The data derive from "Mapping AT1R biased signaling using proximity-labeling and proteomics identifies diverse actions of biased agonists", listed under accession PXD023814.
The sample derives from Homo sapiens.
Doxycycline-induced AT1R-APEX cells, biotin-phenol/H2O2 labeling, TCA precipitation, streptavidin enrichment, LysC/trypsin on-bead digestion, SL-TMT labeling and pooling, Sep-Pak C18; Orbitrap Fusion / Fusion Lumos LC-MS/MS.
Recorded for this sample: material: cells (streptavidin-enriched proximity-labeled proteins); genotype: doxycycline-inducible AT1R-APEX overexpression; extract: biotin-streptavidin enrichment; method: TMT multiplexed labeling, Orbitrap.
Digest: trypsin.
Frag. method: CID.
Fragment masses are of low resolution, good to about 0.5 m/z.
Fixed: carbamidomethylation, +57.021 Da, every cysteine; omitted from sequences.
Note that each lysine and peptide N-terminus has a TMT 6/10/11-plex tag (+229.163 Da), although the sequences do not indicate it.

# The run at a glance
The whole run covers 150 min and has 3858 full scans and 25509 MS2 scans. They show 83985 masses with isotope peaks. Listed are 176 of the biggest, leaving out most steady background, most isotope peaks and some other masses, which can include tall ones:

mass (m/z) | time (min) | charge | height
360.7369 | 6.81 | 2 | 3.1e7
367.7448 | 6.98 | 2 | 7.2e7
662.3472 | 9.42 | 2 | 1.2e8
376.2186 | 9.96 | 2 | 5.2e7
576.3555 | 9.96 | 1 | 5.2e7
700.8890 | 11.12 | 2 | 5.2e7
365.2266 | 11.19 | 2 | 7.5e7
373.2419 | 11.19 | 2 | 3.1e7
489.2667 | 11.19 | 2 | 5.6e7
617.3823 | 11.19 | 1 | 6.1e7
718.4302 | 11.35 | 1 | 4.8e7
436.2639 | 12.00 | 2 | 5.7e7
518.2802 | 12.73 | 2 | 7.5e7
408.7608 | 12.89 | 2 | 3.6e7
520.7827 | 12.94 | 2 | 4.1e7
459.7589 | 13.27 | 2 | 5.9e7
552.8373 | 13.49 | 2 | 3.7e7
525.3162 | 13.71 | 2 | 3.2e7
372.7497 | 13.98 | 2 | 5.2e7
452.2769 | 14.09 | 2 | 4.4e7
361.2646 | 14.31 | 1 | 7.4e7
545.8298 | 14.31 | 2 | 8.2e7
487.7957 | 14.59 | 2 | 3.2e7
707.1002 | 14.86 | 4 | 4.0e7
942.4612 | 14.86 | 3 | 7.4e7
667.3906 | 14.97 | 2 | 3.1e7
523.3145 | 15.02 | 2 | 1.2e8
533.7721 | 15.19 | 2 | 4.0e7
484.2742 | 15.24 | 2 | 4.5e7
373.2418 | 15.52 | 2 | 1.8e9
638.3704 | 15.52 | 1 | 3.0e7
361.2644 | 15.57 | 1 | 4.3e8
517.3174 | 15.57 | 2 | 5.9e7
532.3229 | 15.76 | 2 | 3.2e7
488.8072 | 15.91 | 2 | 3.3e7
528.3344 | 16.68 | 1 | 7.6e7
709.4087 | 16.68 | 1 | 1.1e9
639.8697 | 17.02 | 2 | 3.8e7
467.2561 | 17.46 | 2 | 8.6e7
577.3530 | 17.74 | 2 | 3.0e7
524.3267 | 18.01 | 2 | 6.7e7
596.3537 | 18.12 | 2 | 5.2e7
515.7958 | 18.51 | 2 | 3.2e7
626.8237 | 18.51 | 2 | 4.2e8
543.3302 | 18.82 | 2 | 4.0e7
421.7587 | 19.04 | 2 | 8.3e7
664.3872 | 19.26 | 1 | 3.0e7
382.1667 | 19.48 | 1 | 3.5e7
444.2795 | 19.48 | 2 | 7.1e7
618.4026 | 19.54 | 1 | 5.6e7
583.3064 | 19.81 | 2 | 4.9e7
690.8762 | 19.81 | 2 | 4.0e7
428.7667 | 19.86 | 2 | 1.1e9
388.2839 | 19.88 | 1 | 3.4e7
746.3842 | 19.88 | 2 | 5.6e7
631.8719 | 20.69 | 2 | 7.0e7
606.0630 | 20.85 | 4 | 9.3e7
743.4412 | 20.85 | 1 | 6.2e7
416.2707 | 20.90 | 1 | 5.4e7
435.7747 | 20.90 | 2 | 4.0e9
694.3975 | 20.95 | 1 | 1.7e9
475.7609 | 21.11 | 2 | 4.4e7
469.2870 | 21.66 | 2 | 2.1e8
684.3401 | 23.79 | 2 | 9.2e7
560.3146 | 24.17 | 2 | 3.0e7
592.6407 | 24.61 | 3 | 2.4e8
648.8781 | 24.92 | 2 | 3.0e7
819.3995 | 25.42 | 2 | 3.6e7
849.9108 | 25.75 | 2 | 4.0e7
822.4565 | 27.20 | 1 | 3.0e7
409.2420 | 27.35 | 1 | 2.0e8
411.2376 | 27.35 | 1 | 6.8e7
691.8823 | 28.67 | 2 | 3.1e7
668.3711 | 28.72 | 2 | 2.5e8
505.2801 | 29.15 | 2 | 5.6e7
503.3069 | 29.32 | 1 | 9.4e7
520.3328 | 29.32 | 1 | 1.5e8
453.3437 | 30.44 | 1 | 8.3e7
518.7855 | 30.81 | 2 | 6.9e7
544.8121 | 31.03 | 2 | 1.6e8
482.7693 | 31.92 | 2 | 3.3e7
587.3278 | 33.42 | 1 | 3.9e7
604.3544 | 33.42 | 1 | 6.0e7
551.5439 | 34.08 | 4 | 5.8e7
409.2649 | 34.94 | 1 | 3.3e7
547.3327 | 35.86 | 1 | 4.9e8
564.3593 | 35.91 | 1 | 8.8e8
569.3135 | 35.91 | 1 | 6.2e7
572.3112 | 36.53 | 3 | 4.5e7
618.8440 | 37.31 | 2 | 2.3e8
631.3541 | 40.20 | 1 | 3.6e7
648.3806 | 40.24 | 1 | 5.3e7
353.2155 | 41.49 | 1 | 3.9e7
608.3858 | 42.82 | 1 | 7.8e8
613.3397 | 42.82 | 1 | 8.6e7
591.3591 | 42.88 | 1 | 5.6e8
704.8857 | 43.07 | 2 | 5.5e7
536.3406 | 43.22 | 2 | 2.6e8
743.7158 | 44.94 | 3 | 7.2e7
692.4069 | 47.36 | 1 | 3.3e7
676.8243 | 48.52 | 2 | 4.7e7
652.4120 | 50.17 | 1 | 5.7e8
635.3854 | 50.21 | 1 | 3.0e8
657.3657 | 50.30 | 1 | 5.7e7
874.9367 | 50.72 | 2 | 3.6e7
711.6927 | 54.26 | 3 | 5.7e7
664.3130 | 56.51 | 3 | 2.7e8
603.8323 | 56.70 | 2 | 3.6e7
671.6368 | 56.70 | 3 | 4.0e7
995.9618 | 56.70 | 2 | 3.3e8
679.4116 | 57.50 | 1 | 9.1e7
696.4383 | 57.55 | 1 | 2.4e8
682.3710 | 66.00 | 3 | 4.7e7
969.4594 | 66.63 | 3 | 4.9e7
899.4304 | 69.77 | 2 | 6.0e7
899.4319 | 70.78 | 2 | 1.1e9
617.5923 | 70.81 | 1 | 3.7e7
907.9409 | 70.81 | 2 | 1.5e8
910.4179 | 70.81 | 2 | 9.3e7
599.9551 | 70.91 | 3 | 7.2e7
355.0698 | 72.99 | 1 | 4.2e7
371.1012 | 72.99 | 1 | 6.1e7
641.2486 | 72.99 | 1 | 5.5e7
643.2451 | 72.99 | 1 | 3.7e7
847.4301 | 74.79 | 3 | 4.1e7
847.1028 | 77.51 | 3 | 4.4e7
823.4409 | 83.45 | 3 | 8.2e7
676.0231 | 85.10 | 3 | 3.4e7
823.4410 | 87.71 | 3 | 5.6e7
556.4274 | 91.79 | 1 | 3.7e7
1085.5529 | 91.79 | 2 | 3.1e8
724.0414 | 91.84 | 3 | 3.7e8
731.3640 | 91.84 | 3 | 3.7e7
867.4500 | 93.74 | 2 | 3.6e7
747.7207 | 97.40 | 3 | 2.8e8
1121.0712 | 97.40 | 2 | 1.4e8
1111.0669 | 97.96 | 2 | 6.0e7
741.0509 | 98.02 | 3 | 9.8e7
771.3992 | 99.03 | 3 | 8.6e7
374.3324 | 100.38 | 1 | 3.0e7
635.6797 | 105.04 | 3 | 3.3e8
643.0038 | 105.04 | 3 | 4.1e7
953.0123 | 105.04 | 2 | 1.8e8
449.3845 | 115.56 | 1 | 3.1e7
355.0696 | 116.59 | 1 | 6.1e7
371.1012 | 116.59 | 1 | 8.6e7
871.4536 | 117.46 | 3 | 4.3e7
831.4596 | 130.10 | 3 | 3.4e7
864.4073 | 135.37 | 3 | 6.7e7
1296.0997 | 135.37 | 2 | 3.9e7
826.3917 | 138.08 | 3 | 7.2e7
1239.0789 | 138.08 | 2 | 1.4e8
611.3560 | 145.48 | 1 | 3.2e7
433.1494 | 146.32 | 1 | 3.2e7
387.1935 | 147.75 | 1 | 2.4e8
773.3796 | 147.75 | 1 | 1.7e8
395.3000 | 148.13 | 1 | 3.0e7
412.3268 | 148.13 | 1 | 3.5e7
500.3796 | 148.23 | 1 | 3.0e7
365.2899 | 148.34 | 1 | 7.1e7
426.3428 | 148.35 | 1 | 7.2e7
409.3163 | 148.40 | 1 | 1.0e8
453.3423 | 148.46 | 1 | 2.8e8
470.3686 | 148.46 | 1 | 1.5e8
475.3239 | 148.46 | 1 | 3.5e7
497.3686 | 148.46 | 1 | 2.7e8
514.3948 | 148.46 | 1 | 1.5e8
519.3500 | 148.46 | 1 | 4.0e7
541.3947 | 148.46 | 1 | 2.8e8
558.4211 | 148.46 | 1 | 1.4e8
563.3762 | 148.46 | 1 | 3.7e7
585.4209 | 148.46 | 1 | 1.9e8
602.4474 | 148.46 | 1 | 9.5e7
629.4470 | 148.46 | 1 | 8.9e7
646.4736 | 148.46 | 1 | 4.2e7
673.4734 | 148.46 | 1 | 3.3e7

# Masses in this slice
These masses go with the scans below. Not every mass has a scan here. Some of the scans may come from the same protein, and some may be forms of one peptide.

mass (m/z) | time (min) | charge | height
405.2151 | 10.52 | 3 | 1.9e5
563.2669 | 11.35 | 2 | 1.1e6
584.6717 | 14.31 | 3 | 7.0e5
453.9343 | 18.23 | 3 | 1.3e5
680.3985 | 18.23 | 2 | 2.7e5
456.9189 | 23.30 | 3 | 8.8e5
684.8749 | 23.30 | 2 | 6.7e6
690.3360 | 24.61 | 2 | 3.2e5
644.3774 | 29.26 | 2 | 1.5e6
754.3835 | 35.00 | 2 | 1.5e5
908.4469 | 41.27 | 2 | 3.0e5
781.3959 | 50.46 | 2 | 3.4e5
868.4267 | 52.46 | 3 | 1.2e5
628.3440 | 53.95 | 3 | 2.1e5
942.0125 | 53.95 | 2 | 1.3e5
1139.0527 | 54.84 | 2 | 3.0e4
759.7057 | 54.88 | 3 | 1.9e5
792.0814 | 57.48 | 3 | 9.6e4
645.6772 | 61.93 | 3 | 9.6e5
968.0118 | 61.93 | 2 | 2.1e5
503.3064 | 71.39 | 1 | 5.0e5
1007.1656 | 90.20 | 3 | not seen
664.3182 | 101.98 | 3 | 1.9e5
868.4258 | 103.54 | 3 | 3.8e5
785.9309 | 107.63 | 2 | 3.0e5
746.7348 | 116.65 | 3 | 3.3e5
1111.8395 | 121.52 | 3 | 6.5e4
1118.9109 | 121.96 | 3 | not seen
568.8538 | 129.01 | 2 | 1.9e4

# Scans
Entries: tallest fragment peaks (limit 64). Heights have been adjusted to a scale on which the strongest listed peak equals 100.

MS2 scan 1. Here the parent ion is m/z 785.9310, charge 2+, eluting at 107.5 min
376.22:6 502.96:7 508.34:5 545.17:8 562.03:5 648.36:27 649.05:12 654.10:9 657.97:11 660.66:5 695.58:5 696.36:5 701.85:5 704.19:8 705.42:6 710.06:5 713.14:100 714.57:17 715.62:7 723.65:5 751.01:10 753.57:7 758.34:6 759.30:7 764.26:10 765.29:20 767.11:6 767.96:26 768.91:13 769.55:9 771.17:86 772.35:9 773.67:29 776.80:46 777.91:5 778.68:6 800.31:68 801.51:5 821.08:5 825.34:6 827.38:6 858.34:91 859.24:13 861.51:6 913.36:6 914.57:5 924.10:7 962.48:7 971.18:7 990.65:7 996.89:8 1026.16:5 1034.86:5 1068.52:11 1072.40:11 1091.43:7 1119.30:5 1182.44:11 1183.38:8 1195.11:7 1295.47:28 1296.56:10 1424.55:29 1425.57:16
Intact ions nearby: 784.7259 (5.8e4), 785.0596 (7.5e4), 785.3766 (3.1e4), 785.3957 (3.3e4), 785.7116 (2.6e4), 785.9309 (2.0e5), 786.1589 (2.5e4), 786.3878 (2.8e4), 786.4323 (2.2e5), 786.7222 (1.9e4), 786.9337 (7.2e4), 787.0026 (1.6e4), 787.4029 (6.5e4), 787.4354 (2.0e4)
Proposed sequence: GEELLSPLNLEQ
Conf.: 0.99
Close rivals: none close
Source protein: Unconventional myosin-Ic (MYO1C, O00159)
Identified fragments: y4 502.96; y6 713.14; y7 800.31; y8 913.36; b3 545.17; b4 657.97; b5 771.17; b6 858.34; b8 1068.52; b9 1182.44; b10 1295.47; b11 1424.55; precursor-18^2 776.80; b5 M+1 772.35; b6 M+1 859.24; b9 M+1 1183.38; b10 M+1 1296.56; b11 M+1 1425.57

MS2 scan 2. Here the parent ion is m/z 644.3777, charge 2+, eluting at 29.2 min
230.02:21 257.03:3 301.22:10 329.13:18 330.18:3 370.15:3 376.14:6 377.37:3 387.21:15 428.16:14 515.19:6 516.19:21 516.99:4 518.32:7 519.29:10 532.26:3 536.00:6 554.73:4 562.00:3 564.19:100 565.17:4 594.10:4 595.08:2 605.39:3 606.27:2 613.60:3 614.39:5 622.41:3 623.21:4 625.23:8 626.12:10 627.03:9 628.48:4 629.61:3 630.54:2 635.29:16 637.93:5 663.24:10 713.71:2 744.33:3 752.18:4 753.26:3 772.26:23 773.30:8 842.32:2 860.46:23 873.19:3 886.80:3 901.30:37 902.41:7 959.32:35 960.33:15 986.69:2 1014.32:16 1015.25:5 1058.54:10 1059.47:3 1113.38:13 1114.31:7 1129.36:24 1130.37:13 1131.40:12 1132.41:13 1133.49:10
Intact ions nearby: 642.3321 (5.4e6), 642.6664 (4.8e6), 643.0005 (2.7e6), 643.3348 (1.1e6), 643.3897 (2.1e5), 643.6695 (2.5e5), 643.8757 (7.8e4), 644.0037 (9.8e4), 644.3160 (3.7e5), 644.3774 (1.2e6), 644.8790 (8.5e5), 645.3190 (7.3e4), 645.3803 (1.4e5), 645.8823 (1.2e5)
Proposed sequence: VVSQEEIVR
Conf.: 0.99
Close rivals: none close
Source protein: ATP-dependent translocase ABCB1 (ABCB1, P08183)
Identified fragments: y4 516.19; y7 860.46; y8 959.32; b1 329.13; b2 428.16; b3 515.19; b5 772.26; b6 901.30; b7 1014.32; b8 1113.38; y2-17 257.03; y3-17 370.15; y7-18 842.32; b4-18 625.23; a1 301.22; a5 744.33; y3 or y6^2 387.21; precursor-18^2 635.29; y4 M+1 516.99; b6 M+1 902.41; y8 M+1 960.33; b7 M+1 1015.25; b8 M+1 1114.31

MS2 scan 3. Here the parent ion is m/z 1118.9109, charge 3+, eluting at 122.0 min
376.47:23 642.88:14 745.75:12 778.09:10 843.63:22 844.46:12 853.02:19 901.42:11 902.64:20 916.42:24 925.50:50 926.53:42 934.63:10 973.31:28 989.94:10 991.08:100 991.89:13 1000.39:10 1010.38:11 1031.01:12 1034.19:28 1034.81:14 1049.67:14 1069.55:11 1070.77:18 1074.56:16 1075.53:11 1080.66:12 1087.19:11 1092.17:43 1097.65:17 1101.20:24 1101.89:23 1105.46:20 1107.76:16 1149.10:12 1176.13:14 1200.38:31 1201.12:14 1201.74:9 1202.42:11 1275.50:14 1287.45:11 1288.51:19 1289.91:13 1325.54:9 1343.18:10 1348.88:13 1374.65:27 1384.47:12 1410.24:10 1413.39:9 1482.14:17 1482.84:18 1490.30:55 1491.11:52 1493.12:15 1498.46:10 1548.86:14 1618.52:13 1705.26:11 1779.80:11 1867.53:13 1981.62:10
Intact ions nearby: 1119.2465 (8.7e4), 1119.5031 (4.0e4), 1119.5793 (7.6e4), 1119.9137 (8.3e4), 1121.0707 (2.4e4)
Proposed sequence: TNDAVDGATESAELTYISSSPDEIALVK
Conf.: 0.90
Close rivals: none close
Source protein: Phospholipid-transporting ATPase IG (ATP11C, Q8NB49)
Identified fragments: y1 376.47; y6 901.42; y9 1200.38; y10 1287.45; y11 1374.65; b8 973.31; b9 1074.56; b15^2 853.02; b16^2 934.63; b17^2 991.08; b18^2 1034.81; b24^2 1348.88; b25^2 1384.47; b27^2 1490.30; b16-18^2 925.50; b9 M+1 1075.53

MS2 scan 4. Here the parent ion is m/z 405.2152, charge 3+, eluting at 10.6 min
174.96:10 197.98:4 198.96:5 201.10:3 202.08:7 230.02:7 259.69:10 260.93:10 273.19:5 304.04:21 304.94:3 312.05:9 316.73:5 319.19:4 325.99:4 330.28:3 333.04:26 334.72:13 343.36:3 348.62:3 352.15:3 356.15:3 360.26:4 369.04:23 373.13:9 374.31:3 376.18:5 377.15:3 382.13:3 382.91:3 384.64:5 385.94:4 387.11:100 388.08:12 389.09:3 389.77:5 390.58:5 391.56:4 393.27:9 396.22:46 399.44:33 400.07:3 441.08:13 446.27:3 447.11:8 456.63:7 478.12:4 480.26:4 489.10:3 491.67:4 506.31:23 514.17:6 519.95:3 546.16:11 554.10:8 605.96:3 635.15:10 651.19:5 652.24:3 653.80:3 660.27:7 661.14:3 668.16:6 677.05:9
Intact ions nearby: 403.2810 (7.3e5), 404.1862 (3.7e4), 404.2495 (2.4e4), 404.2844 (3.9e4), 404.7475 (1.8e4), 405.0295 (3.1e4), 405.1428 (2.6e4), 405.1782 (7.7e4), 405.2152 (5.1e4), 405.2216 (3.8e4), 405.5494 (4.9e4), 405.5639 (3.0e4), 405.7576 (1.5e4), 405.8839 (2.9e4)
Proposed sequence: CGVNLEHR
Conf.: 0.99
Close rivals: none close
Source protein: Kinase D-interacting substrate of 220 kDa (KIDINS220, Q9ULH0)
Identified fragments: y1 174.96; y2 312.05; y3 441.08; y4 554.10; y5 668.16; y5^2 334.72; b2 447.11; b3 546.16; b4 660.27; b5^2 387.11; precursor-18^3 399.44; b4 M+1 661.14

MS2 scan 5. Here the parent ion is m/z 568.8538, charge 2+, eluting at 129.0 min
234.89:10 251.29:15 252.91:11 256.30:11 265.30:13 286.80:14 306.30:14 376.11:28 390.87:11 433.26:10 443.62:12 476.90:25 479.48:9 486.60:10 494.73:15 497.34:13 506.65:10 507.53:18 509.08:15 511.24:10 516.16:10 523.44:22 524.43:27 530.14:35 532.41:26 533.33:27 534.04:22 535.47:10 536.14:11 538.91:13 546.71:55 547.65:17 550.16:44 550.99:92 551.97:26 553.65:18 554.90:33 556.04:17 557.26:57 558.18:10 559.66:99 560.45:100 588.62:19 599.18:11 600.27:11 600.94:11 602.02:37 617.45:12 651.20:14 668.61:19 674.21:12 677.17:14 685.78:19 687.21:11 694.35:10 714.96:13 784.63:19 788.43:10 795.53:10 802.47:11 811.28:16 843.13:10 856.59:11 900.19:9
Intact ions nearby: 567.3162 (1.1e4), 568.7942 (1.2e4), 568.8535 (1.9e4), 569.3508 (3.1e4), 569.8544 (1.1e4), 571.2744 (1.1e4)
Proposed sequence: no reliable match

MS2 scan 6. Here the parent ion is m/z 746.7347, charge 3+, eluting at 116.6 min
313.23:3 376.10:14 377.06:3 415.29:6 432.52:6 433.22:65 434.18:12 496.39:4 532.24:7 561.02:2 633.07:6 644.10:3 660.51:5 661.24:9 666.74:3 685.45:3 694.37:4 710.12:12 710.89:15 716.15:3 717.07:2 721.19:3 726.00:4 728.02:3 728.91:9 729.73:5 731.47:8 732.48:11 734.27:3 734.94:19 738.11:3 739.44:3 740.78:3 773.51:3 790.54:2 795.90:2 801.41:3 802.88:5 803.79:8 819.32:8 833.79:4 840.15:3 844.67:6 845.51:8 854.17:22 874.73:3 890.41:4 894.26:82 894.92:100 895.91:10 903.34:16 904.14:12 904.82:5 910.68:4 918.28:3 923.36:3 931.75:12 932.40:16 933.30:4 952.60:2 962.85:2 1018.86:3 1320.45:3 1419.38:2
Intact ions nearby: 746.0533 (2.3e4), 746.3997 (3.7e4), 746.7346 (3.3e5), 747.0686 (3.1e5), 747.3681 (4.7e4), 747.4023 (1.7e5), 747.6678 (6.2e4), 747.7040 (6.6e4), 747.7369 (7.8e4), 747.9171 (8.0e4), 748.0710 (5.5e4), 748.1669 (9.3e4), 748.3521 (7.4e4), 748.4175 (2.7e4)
Proposed sequence: TLEAEAFDDVVGETVGK
Conf.: 0.99
Close rivals: none close
Source protein: Microtubule-associated protein 4 (MAP4, P27816)
Identified fragments: y1 376.10; y2 433.22; y3 532.24; y6 819.32; b10 1320.45; b10^2 661.24; b11^2 710.12; b14^2 854.17; b15^2 903.34; b16^2 932.40; y6-18 801.41; b15-18^2 894.26; y1 M+1 377.06; y2 M+1 434.18

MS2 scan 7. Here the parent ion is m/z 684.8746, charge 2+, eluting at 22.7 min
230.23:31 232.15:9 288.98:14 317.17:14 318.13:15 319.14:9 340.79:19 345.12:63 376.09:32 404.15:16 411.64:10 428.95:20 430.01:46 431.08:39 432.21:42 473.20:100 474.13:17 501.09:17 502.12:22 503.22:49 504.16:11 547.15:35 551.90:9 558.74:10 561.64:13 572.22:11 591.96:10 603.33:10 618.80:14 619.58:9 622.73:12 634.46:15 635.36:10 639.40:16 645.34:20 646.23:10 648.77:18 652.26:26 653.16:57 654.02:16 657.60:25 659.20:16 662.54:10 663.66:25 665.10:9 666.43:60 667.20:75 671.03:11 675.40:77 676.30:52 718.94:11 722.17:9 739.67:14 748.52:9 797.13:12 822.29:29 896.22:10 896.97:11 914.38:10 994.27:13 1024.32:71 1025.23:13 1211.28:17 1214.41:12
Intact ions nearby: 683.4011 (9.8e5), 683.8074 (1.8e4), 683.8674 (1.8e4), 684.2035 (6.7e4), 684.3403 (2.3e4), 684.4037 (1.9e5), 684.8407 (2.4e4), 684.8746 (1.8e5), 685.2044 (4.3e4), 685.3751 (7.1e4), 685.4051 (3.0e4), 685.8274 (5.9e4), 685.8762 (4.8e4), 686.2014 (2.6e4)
Proposed sequence: N[Deamidated]SDYSVPK
Conf.: 0.99
Close rivals: none close
Source protein: Phospholipid-transporting ATPase IG (ATP11C, Q8NB49)
Identified fragments: y1 376.09; y2 473.20; y3 572.22; y4 659.20; y5 822.29; y5^2 411.64; y7 1024.32; b1 345.12; b2 432.21; b3 547.15; b5 797.13; b6 896.22; a1 317.17; a2 404.15; precursor-18^2 675.40; y2 M+1 474.13; y7 M+1 1025.23

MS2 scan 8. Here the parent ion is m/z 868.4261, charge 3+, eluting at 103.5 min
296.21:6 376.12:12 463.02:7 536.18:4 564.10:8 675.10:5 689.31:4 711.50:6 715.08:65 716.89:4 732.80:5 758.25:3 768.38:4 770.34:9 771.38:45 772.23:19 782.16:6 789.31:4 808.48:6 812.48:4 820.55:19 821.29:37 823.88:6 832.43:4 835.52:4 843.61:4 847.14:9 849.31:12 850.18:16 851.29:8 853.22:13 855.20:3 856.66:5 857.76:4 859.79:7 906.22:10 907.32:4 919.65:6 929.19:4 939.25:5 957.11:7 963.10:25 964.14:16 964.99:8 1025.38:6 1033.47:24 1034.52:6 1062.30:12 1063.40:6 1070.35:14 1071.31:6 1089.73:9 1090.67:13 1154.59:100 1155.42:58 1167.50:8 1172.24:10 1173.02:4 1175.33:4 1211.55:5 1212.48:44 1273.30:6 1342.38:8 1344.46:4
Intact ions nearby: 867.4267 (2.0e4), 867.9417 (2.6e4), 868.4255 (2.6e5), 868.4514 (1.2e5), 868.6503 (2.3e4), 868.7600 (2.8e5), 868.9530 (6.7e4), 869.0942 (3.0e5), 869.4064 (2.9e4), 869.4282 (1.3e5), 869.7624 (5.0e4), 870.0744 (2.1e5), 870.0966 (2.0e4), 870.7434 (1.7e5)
Proposed sequence: QLGDNEAITQEIVGCAHLENY
Conf.: 0.99
Close rivals: none close
Source protein: Vacuolar protein sorting-associated protein VTA1 homolog (VTA1, Q9NP79)
Identified fragments: y5 675.10; y7 906.22; y8 963.10; y9 1062.30; y10 1175.33; y12^2 716.89; y14^2 823.88; b8 1070.35; b11^2 715.08; b12^2 771.38; b13^2 821.29; b14^2 849.31; b17^2 1033.47; b18^2 1089.73; b19^2 1154.59; b20^2 1211.55; y15-18^2 850.18; b7-18 939.25; y7 M+1 907.32; y8 M+1 964.14; y9 M+1 1063.40; b8 M+1 1071.31

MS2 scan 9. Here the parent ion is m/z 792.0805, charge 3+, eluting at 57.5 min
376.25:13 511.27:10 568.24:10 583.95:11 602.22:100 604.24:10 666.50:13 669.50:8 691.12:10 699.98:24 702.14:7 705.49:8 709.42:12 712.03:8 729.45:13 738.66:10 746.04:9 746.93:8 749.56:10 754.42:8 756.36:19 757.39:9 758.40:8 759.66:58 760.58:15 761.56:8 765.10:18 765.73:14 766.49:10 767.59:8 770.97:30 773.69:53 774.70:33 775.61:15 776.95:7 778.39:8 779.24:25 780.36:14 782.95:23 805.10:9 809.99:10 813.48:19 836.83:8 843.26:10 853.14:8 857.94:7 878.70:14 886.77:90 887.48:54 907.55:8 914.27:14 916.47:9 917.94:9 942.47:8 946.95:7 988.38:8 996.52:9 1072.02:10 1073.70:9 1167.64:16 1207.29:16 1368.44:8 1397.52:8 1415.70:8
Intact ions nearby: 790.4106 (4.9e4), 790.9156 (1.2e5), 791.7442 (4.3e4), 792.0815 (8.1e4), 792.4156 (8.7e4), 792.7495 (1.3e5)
Proposed sequence: EPNVSPSQVTENNFPEK
Conf.: 0.99
Close rivals: none close
Source protein: OTU domain-containing protein 4 (OTUD4, Q01804)
Identified fragments: y1 376.25; y3 602.22; y4 749.56; y8^2 604.24; y12^2 809.99; b4 669.50; b9 1167.64; b11 1397.52; b13^2 813.48; b14^2 886.77; b5 or b12^2 756.36

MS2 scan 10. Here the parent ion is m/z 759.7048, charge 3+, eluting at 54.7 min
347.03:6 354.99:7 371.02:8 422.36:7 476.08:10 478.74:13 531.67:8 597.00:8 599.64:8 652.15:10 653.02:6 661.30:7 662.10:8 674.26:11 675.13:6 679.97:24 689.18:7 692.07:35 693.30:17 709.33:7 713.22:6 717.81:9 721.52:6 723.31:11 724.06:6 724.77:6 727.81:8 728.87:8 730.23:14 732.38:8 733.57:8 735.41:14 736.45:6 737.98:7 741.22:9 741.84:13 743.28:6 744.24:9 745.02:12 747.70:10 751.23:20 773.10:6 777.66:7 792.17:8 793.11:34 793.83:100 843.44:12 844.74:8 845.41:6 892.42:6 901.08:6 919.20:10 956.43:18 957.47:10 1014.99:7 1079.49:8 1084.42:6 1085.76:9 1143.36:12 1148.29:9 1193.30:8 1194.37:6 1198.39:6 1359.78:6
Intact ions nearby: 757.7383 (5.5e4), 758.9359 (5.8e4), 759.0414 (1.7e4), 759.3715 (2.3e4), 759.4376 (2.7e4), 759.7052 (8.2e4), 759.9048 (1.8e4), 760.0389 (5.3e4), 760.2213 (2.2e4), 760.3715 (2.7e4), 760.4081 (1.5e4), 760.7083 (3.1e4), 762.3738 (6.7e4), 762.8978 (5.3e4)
Proposed sequence: ALSNDLLQNCQVSEEDGR
Conf.: 0.99
Close rivals: none close
Source protein: Pericentriolar material 1 protein (PCM1, Q15154)
Identified fragments: y3 347.03; y4 476.08; y6 692.07; y8 919.20; y9 1079.49; y10 1193.30; y11^2 661.30; y12^2 717.81; b5 730.23; b6 843.44; b7 956.43; b8 1084.42; b9 1198.39; b9^2 599.64; b10^2 679.97; b11^2 744.24; b12^2 793.83; y6-18 674.26; y11-18^2 652.15; b5-17 713.22; b14-18^2 892.42; b7 M+1 957.47; y10 M+1 1194.37

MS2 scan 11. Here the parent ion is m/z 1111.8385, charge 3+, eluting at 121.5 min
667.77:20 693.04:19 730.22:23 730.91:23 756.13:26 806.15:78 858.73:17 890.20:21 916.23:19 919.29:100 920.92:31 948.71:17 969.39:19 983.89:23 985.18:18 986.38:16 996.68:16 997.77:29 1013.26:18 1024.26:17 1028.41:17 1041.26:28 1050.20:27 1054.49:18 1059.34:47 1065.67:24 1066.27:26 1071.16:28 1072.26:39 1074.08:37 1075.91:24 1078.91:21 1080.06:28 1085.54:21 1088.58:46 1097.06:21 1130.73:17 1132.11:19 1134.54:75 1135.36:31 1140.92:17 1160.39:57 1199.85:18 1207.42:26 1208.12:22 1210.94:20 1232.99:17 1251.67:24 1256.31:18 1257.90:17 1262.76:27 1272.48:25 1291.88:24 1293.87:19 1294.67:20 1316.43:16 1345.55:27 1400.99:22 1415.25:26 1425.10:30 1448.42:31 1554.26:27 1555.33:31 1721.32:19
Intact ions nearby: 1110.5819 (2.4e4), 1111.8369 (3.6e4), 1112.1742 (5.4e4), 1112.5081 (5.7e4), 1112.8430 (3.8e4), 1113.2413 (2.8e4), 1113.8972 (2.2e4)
Proposed sequence: LEEEPSASSPQYACDFNLFLEDSADNR
Conf.: 0.90
Close rivals: none close
Source protein: DNA excision repair protein ERCC-6-like (ERCC6L, Q2NKX8)
Identified fragments: y7 806.15; y8 919.29; y9 1066.27; y13 1555.33; y14^2 858.73; b4 730.22; b7 985.18; b8 1072.26; b10 1256.31; b14^2 890.20; b18^2 1134.54; b19^2 1208.12

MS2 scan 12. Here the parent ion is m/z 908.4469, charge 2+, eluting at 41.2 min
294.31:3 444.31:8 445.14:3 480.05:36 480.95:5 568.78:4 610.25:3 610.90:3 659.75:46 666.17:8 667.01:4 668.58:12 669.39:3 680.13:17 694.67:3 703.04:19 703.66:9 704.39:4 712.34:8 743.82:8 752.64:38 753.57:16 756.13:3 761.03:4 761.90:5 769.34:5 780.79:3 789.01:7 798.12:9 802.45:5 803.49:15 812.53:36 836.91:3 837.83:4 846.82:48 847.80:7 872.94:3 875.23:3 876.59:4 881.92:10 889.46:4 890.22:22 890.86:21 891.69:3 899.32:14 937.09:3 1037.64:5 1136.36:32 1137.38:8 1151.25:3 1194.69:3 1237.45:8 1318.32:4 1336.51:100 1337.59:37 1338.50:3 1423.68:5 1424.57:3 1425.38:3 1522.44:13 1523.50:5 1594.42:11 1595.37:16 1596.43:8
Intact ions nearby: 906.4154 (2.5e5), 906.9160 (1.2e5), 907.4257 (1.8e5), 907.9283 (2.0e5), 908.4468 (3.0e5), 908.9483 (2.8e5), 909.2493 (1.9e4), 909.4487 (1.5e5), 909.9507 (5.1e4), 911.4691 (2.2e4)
Proposed sequence: M[Oxidation]SGDLSSNVTVSVTSS
Conf.: 0.70
Close rivals: none close
Source protein: Keratin, type II cytoskeletal 2 epidermal (KRT2, P35908) (or a close relative), a common contaminant, if the peptide is right
Identified fragments: y5 480.05; y7 680.13; b9 1136.36; b10 1237.45; b11 1336.51; b12 1423.68; y9-18 875.23; precursor-18^2 899.32; y5 M+1 480.95; b9 M+1 1137.38; b11 M+1 1337.59; b12 M+1 1424.57

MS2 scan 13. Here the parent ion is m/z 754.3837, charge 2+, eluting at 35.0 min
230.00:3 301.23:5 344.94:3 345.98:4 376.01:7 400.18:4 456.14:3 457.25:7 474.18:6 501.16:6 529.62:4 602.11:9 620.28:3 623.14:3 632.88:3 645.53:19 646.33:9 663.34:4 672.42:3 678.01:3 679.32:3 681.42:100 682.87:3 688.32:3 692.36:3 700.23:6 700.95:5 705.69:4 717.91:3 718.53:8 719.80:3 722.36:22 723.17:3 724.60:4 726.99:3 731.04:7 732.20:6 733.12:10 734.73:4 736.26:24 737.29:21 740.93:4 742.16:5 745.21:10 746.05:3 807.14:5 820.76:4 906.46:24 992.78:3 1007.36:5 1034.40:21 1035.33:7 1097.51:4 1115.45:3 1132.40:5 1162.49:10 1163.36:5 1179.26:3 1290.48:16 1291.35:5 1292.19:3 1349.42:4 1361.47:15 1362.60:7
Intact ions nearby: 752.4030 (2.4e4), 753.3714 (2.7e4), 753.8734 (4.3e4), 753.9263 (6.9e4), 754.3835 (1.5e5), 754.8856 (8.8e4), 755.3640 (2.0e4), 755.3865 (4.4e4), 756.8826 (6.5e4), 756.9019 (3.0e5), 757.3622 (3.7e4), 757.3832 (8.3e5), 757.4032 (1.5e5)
Proposed sequence: VFSDEVQQQAQ
Conf.: 0.99
Close rivals: none close
Source protein: Eukaryotic translation initiation factor 3 subunit L (EIF3L, Q9Y262)
Identified fragments: y3 345.98; y4 474.18; y5 602.11; y10 1179.26; b6 906.46; b7 1034.40; b8 1162.49; b9 1290.48; b10 1361.47; y4-18 456.14; a1 301.23; precursor-18^2 745.21; b7 M+1 1035.33; b8 M+1 1163.36; b9 M+1 1291.35; b10 M+1 1362.60

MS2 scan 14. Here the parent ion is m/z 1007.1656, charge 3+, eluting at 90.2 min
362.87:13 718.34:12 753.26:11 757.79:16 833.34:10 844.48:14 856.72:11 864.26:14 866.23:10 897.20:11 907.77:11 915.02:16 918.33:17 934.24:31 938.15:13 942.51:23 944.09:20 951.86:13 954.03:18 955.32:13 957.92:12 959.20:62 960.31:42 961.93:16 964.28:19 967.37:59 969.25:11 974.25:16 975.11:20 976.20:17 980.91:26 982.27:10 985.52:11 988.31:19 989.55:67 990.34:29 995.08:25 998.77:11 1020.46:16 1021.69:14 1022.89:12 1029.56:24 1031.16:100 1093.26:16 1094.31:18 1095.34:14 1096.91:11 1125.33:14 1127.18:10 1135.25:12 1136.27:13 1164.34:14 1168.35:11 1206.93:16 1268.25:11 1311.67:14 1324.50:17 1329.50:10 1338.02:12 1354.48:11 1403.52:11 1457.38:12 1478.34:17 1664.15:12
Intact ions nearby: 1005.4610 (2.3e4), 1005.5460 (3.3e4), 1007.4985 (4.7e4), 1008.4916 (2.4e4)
Proposed sequence: SGTQDIQPGPLFN[Deamidated]NNADGVATDITSTR
Conf.: 0.35
Close rivals: SGTQDIQPGPLFNNN[Deamidated]ADGVATDITSTR - 0.30; SGTQDIQPGPLFNN[Deamidated]NADGVATDITSTR - 0.20
Same sequence; the site is what is uncertain.
Source protein: Zinc finger CCCH-type antiviral protein 1 (ZC3HAV1, Q7Z2W4)
Identified fragments (first sequence): y8 864.26; y10 1020.46; y18^2 954.03; y20^2 1031.16; b5 718.34; b7 959.20; b15^2 907.77; b24^2 1329.50; b7-17 942.51; b16-18^2 934.24; b7 M+1 960.31

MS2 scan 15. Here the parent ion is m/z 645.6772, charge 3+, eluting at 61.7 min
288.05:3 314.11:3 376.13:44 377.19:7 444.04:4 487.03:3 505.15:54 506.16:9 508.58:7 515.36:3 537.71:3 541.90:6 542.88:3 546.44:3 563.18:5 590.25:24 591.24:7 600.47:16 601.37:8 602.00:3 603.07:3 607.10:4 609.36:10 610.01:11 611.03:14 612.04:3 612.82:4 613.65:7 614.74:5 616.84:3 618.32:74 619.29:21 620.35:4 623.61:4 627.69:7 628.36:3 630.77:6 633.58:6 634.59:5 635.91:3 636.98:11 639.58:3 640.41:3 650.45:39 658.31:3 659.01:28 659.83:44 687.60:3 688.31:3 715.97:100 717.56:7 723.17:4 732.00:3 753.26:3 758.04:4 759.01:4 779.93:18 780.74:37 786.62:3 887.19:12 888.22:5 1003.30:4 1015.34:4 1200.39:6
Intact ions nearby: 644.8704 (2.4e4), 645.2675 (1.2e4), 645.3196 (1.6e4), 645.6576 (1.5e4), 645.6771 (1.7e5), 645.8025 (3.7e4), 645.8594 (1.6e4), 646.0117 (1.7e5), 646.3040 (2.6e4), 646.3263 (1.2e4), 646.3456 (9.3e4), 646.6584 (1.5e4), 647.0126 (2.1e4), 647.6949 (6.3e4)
Proposed sequence: CSLPAEEDSVLEK
Conf.: 0.99
Close rivals: none close
Source protein: Microtubule-associated protein 4 (MAP4, P27816)
Identified fragments: y1 376.13; y2 505.15; y3 618.32; y4 717.56; b3 590.25; b6 887.19; b9^2 610.01; b10^2 659.01; b11^2 715.97; b12^2 780.74; b10-18^2 650.45; y3-18 or b9-18^2 600.47; y1 M+1 377.19; y2 M+1 506.16; b3 M+1 591.24; y3 M+1 619.29; b6 M+1 888.22

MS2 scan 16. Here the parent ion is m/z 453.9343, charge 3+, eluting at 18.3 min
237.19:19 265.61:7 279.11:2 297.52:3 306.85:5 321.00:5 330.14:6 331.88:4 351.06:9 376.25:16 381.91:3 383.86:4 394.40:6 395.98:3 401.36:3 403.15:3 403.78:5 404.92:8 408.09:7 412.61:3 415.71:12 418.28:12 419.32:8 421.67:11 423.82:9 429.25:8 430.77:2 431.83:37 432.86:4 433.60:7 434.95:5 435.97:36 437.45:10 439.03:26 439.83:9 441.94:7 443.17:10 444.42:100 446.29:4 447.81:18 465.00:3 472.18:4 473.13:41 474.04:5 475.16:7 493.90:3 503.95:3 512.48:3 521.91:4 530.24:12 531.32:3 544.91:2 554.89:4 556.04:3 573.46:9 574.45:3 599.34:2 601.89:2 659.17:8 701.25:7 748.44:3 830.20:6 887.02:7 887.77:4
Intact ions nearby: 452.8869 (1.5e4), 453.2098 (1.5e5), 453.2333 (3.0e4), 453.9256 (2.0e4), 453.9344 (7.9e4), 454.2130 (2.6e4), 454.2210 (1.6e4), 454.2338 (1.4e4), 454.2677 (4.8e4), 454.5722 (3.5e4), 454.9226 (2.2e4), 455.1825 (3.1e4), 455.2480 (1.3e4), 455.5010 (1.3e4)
Proposed sequence: ETLQEGPK
Conf.: 0.99
Close rivals: none close
Source protein: DNA excision repair protein ERCC-6-like (ERCC6L, Q2NKX8)
Identified fragments: y1 376.25; y2 473.13; y2^2 237.19; y3 530.24; y4 659.17; y4^2 330.14; b3 573.46; b4 701.25; b4^2 351.06; b5 830.20; b5^2 415.71; b6^2 444.42; precursor-18^3 447.81; y2 M+1 474.04; y3 M+1 531.32; b3 M+1 574.45

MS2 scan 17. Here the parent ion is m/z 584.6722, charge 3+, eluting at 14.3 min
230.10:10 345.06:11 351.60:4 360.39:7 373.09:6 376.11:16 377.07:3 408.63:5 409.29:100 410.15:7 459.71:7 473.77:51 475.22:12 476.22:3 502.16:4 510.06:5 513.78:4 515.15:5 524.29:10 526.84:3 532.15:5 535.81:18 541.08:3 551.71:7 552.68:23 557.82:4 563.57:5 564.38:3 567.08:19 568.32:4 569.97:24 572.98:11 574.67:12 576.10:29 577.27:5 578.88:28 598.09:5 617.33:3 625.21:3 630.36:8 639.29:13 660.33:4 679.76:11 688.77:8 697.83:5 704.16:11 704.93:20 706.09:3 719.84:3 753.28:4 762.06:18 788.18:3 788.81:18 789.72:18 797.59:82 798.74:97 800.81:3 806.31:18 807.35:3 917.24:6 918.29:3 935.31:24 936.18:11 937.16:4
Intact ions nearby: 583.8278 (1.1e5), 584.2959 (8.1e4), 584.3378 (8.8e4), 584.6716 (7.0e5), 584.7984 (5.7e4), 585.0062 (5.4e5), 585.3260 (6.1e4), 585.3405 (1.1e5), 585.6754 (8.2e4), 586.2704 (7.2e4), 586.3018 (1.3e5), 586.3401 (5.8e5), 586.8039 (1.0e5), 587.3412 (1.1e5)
Proposed sequence: DKDETETVK
Conf.: 0.99
Close rivals: none close
Source protein: Pericentriolar material 1 protein (PCM1, Q15154)
Identified fragments: y1 376.11; y2 475.22; y5 806.31; y6 935.31; y8^2 704.16; b1 345.06; b2^2 351.60; b3^2 409.29; b4^2 473.77; b5^2 524.29; b7^2 639.29; b8^2 688.77; b8-18^2 679.76; precursor-18^3 578.88; y1 M+1 377.07; y2 M+1 476.22; y5 M+1 807.35; y6 M+1 936.18

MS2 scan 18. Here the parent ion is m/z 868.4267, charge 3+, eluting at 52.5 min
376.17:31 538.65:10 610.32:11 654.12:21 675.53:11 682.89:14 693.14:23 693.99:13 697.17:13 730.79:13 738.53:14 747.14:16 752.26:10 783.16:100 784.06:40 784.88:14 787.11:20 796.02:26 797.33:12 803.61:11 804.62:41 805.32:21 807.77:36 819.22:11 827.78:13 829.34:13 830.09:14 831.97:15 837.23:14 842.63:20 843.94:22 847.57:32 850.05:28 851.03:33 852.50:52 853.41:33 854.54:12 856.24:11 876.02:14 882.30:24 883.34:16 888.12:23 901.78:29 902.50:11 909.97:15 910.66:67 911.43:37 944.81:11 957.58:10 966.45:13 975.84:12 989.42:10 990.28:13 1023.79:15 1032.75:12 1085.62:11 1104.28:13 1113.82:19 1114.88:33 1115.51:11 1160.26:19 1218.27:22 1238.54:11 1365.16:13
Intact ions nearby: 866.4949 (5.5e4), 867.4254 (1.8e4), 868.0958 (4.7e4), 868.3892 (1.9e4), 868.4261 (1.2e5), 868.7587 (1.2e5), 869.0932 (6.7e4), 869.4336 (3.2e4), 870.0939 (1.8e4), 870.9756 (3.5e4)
Proposed sequence: TSQNSELN[Deamidated]NM[Oxidation]QDLVEDYK
Conf.: 0.35
Close rivals: TSQNSELNN[Deamidated]M[Oxidation]QDLVEDYK - 0.30; TSQNSELNNM[Oxidation]QDLVEDYK isolated at M+1 - 0.20; TSQN[Deamidated]SELNNM[Oxidation]QDLVEDYK - 0.05
Source protein: Keratin, type II cytoskeletal 2 epidermal (KRT2, P35908) (or a close relative), a common contaminant
Identified fragments (first sequence): y1 376.17; y3 654.12; y4 783.16; y5 882.30; y8 1238.54; y9^2 693.14; y11^2 807.77; b7 989.42; b8 1104.28; b12^2 804.62; b14^2 910.66; b16^2 1032.75; b17^2 1114.88; b13-18^2 852.50; b14-18^2 901.78; b15-18^2 966.45; b16-18^2 1023.79; b5 or b11^2 747.14; y4 M+1 784.06; y5 M+1 883.34

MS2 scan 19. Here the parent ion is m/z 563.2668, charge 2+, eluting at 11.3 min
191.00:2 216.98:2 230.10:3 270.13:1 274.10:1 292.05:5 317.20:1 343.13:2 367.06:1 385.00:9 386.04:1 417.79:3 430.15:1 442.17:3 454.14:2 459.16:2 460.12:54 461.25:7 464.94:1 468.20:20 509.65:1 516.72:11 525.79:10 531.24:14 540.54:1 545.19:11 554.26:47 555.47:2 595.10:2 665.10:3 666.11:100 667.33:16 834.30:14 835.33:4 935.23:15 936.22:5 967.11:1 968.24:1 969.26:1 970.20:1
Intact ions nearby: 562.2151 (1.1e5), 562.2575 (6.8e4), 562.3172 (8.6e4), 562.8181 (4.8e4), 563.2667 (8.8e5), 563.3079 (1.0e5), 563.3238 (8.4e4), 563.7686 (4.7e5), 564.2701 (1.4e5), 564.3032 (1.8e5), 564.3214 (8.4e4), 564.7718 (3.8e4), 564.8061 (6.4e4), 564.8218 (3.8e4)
Proposed sequence: YDSAPATDG
Conf.: 0.98
Close rivals: none close
Source protein: Streptavidin (P22629, Streptomyces avidinii), a common contaminant
Identified fragments: y2 191.00; y3 292.05; y5 460.12; y6 531.24; b4 666.11; b6 834.30; b7 935.23; y5-18 442.17; precursor-18^2 554.26; y5 M+1 461.25; b6 M+1 835.33; b7 M+1 936.22

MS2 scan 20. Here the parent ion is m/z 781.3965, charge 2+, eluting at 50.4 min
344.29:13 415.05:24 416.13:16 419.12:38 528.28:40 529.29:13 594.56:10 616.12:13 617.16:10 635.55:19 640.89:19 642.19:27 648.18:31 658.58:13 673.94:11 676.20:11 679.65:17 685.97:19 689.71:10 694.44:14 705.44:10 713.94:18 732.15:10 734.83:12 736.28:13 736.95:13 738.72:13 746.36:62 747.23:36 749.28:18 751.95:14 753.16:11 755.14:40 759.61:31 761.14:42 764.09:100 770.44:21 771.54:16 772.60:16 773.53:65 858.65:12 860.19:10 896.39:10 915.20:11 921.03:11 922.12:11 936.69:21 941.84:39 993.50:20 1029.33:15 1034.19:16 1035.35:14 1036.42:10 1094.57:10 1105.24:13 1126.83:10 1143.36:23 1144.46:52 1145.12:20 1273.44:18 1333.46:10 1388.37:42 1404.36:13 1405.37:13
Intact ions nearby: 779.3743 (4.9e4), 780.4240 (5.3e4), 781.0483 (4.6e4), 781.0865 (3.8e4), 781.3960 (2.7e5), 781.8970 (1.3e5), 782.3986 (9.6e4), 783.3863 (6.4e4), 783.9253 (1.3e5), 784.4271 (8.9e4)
Proposed sequence: NAIINCLDEDR
Conf.: 0.90
Close rivals: none close
Source protein: MICAL-like protein 1 (MICALL1, Q8N3F8)
Identified fragments: y3 419.12; y7 921.03; y8 1034.19; b1 344.29; b2 415.05; b3 528.28; b5 755.14; b6 915.20; b8 1143.36; b3 M+1 529.29

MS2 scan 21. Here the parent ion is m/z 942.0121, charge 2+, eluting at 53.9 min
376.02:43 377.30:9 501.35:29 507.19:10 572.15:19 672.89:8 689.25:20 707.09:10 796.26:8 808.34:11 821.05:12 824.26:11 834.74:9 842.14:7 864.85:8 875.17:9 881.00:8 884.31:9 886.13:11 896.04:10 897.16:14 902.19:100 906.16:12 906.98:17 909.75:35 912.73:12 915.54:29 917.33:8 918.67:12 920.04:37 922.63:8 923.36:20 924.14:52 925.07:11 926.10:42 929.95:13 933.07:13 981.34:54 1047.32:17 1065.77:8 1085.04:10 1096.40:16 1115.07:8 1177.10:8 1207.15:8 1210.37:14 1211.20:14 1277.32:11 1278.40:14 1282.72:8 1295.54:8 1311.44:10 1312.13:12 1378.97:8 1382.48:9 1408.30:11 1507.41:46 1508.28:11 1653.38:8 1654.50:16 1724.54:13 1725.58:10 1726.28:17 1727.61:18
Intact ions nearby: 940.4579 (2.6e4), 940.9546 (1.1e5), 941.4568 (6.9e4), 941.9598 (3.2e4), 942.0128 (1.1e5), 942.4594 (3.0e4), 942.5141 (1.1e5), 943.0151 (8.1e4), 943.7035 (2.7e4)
Proposed sequence: AAEATNDYETLVK
Conf.: 0.99
Close rivals: none close
Source protein: DNA excision repair protein ERCC-6-like (ERCC6L, Q2NKX8)
Identified fragments: y1 376.02; y4 689.25; y6 981.34; y7 1096.40; y8 1210.37; y9 1311.44; y10 1382.48; b4 572.15; b7 902.19; b10 1295.54; b12 1507.41; b7-18 884.31; b8-18 1047.32; b10-18 1277.32; b10-17 1278.40; precursor-18^2 933.07; y8 M+1 1211.20; b12 M+1 1508.28

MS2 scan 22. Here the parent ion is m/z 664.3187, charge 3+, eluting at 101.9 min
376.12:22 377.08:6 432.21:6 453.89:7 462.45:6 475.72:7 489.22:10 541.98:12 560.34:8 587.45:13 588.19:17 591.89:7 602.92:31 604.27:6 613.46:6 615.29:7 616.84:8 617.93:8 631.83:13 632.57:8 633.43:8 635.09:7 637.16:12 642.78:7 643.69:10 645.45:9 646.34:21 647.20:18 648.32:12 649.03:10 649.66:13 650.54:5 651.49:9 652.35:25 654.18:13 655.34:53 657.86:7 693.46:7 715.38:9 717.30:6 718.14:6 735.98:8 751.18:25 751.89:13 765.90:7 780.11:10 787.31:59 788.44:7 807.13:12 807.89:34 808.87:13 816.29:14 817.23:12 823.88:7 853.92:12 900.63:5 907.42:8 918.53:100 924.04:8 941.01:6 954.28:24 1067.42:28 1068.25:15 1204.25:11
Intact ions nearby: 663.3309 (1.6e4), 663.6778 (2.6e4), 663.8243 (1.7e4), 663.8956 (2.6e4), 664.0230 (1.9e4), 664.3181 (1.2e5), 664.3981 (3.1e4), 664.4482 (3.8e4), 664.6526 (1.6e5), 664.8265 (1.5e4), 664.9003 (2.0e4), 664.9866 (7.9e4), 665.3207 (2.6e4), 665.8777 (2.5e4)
Proposed sequence: EEFTAFLHPEEFEH
Conf.: 0.99
Close rivals: none close
Source protein: Reticulocalbin-1 (RCN1, Q15293)
Identified fragments: y3 432.21; y6 787.31; y7^2 462.45; b3 635.09; b5 807.13; b6 954.28; b7 1067.42; b8^2 602.92; b9^2 651.49; b12^2 853.92; b13^2 918.53; y13-18^2 807.89; y6 M+1 788.44; b7 M+1 1068.25

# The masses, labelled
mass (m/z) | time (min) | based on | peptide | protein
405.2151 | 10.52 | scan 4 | CGVNLEHR | KIDINS220
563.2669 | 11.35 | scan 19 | YDSAPATDG | Streptavidin (P22629) of Streptomyces avidinii, a contaminant
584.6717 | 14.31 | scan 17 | DKDETETVK | PCM1
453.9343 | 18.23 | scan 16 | ETLQEGPK | ERCC6L
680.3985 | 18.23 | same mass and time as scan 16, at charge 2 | ETLQEGPK | ERCC6L
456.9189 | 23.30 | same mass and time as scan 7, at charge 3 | N[Deamidated]SDYSVPK | ATP11C
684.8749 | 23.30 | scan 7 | N[Deamidated]SDYSVPK | ATP11C
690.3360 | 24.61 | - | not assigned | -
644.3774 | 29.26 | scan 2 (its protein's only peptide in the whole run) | VVSQEEIVR | ABCB1 (rests on one peptide)
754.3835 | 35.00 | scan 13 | VFSDEVQQQAQ | EIF3L
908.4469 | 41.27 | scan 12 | M[Oxidation]SGDLSSNVTVSVTSS (uncertain) | KRT2 (or a close relative), a contaminant, if the peptide is right
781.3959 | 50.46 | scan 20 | NAIINCLDEDR | MICALL1
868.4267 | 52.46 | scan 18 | TSQNSELN[Deamidated]NM[Oxidation]QDLVEDYK (modification uncertain) | KRT2 (or a close relative), a contaminant
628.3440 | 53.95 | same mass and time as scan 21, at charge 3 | AAEATNDYETLVK | ERCC6L
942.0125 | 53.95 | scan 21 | AAEATNDYETLVK | ERCC6L
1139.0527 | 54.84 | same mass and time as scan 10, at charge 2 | ALSNDLLQNCQVSEEDGR | PCM1
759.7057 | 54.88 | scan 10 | ALSNDLLQNCQVSEEDGR | PCM1
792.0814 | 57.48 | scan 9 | EPNVSPSQVTENNFPEK | OTUD4
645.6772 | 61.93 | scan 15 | CSLPAEEDSVLEK | MAP4
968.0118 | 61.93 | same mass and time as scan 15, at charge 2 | CSLPAEEDSVLEK | MAP4
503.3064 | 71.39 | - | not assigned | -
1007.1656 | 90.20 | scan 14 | SGTQDIQPGPLFN[Deamidated]NNADGVATDITSTR (site uncertain) | ZC3HAV1
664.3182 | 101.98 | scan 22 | EEFTAFLHPEEFEH | RCN1
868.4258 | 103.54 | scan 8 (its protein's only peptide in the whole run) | QLGDNEAITQEIVGCAHLENY | VTA1 (rests on one peptide)
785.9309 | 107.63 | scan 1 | GEELLSPLNLEQ | MYO1C
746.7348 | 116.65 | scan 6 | TLEAEAFDDVVGETVGK | MAP4
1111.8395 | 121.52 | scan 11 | LEEEPSASSPQYACDFNLFLEDSADNR | ERCC6L
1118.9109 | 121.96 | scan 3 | TNDAVDGATESAELTYISSSPDEIALVK | ATP11C
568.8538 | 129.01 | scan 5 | not assigned | -

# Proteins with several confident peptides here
- Scans 3 and 7: 2 peptides of Phospholipid-transporting ATPase IG (ATP11C, Q8NB49). These scans cover residues 479-506 and 847-854 of its 1132 residues.
- Scans 6 and 15: 2 peptides of Microtubule-associated protein 4 (MAP4, P27816). These scans cover residues 28-44 and 635-647 of its 1152 residues.
- Scans 10 and 17: 2 peptides of Pericentriolar material 1 protein (PCM1, Q15154). These scans cover residues 178-195 and 1741-1749 of its 2024 residues.
- Scans 11, 16 and 21: 3 peptides of DNA excision repair protein ERCC-6-like (ERCC6L, Q2NKX8). These scans cover residues 846-853, 938-964 and 1193-1205 of its 1250 residues.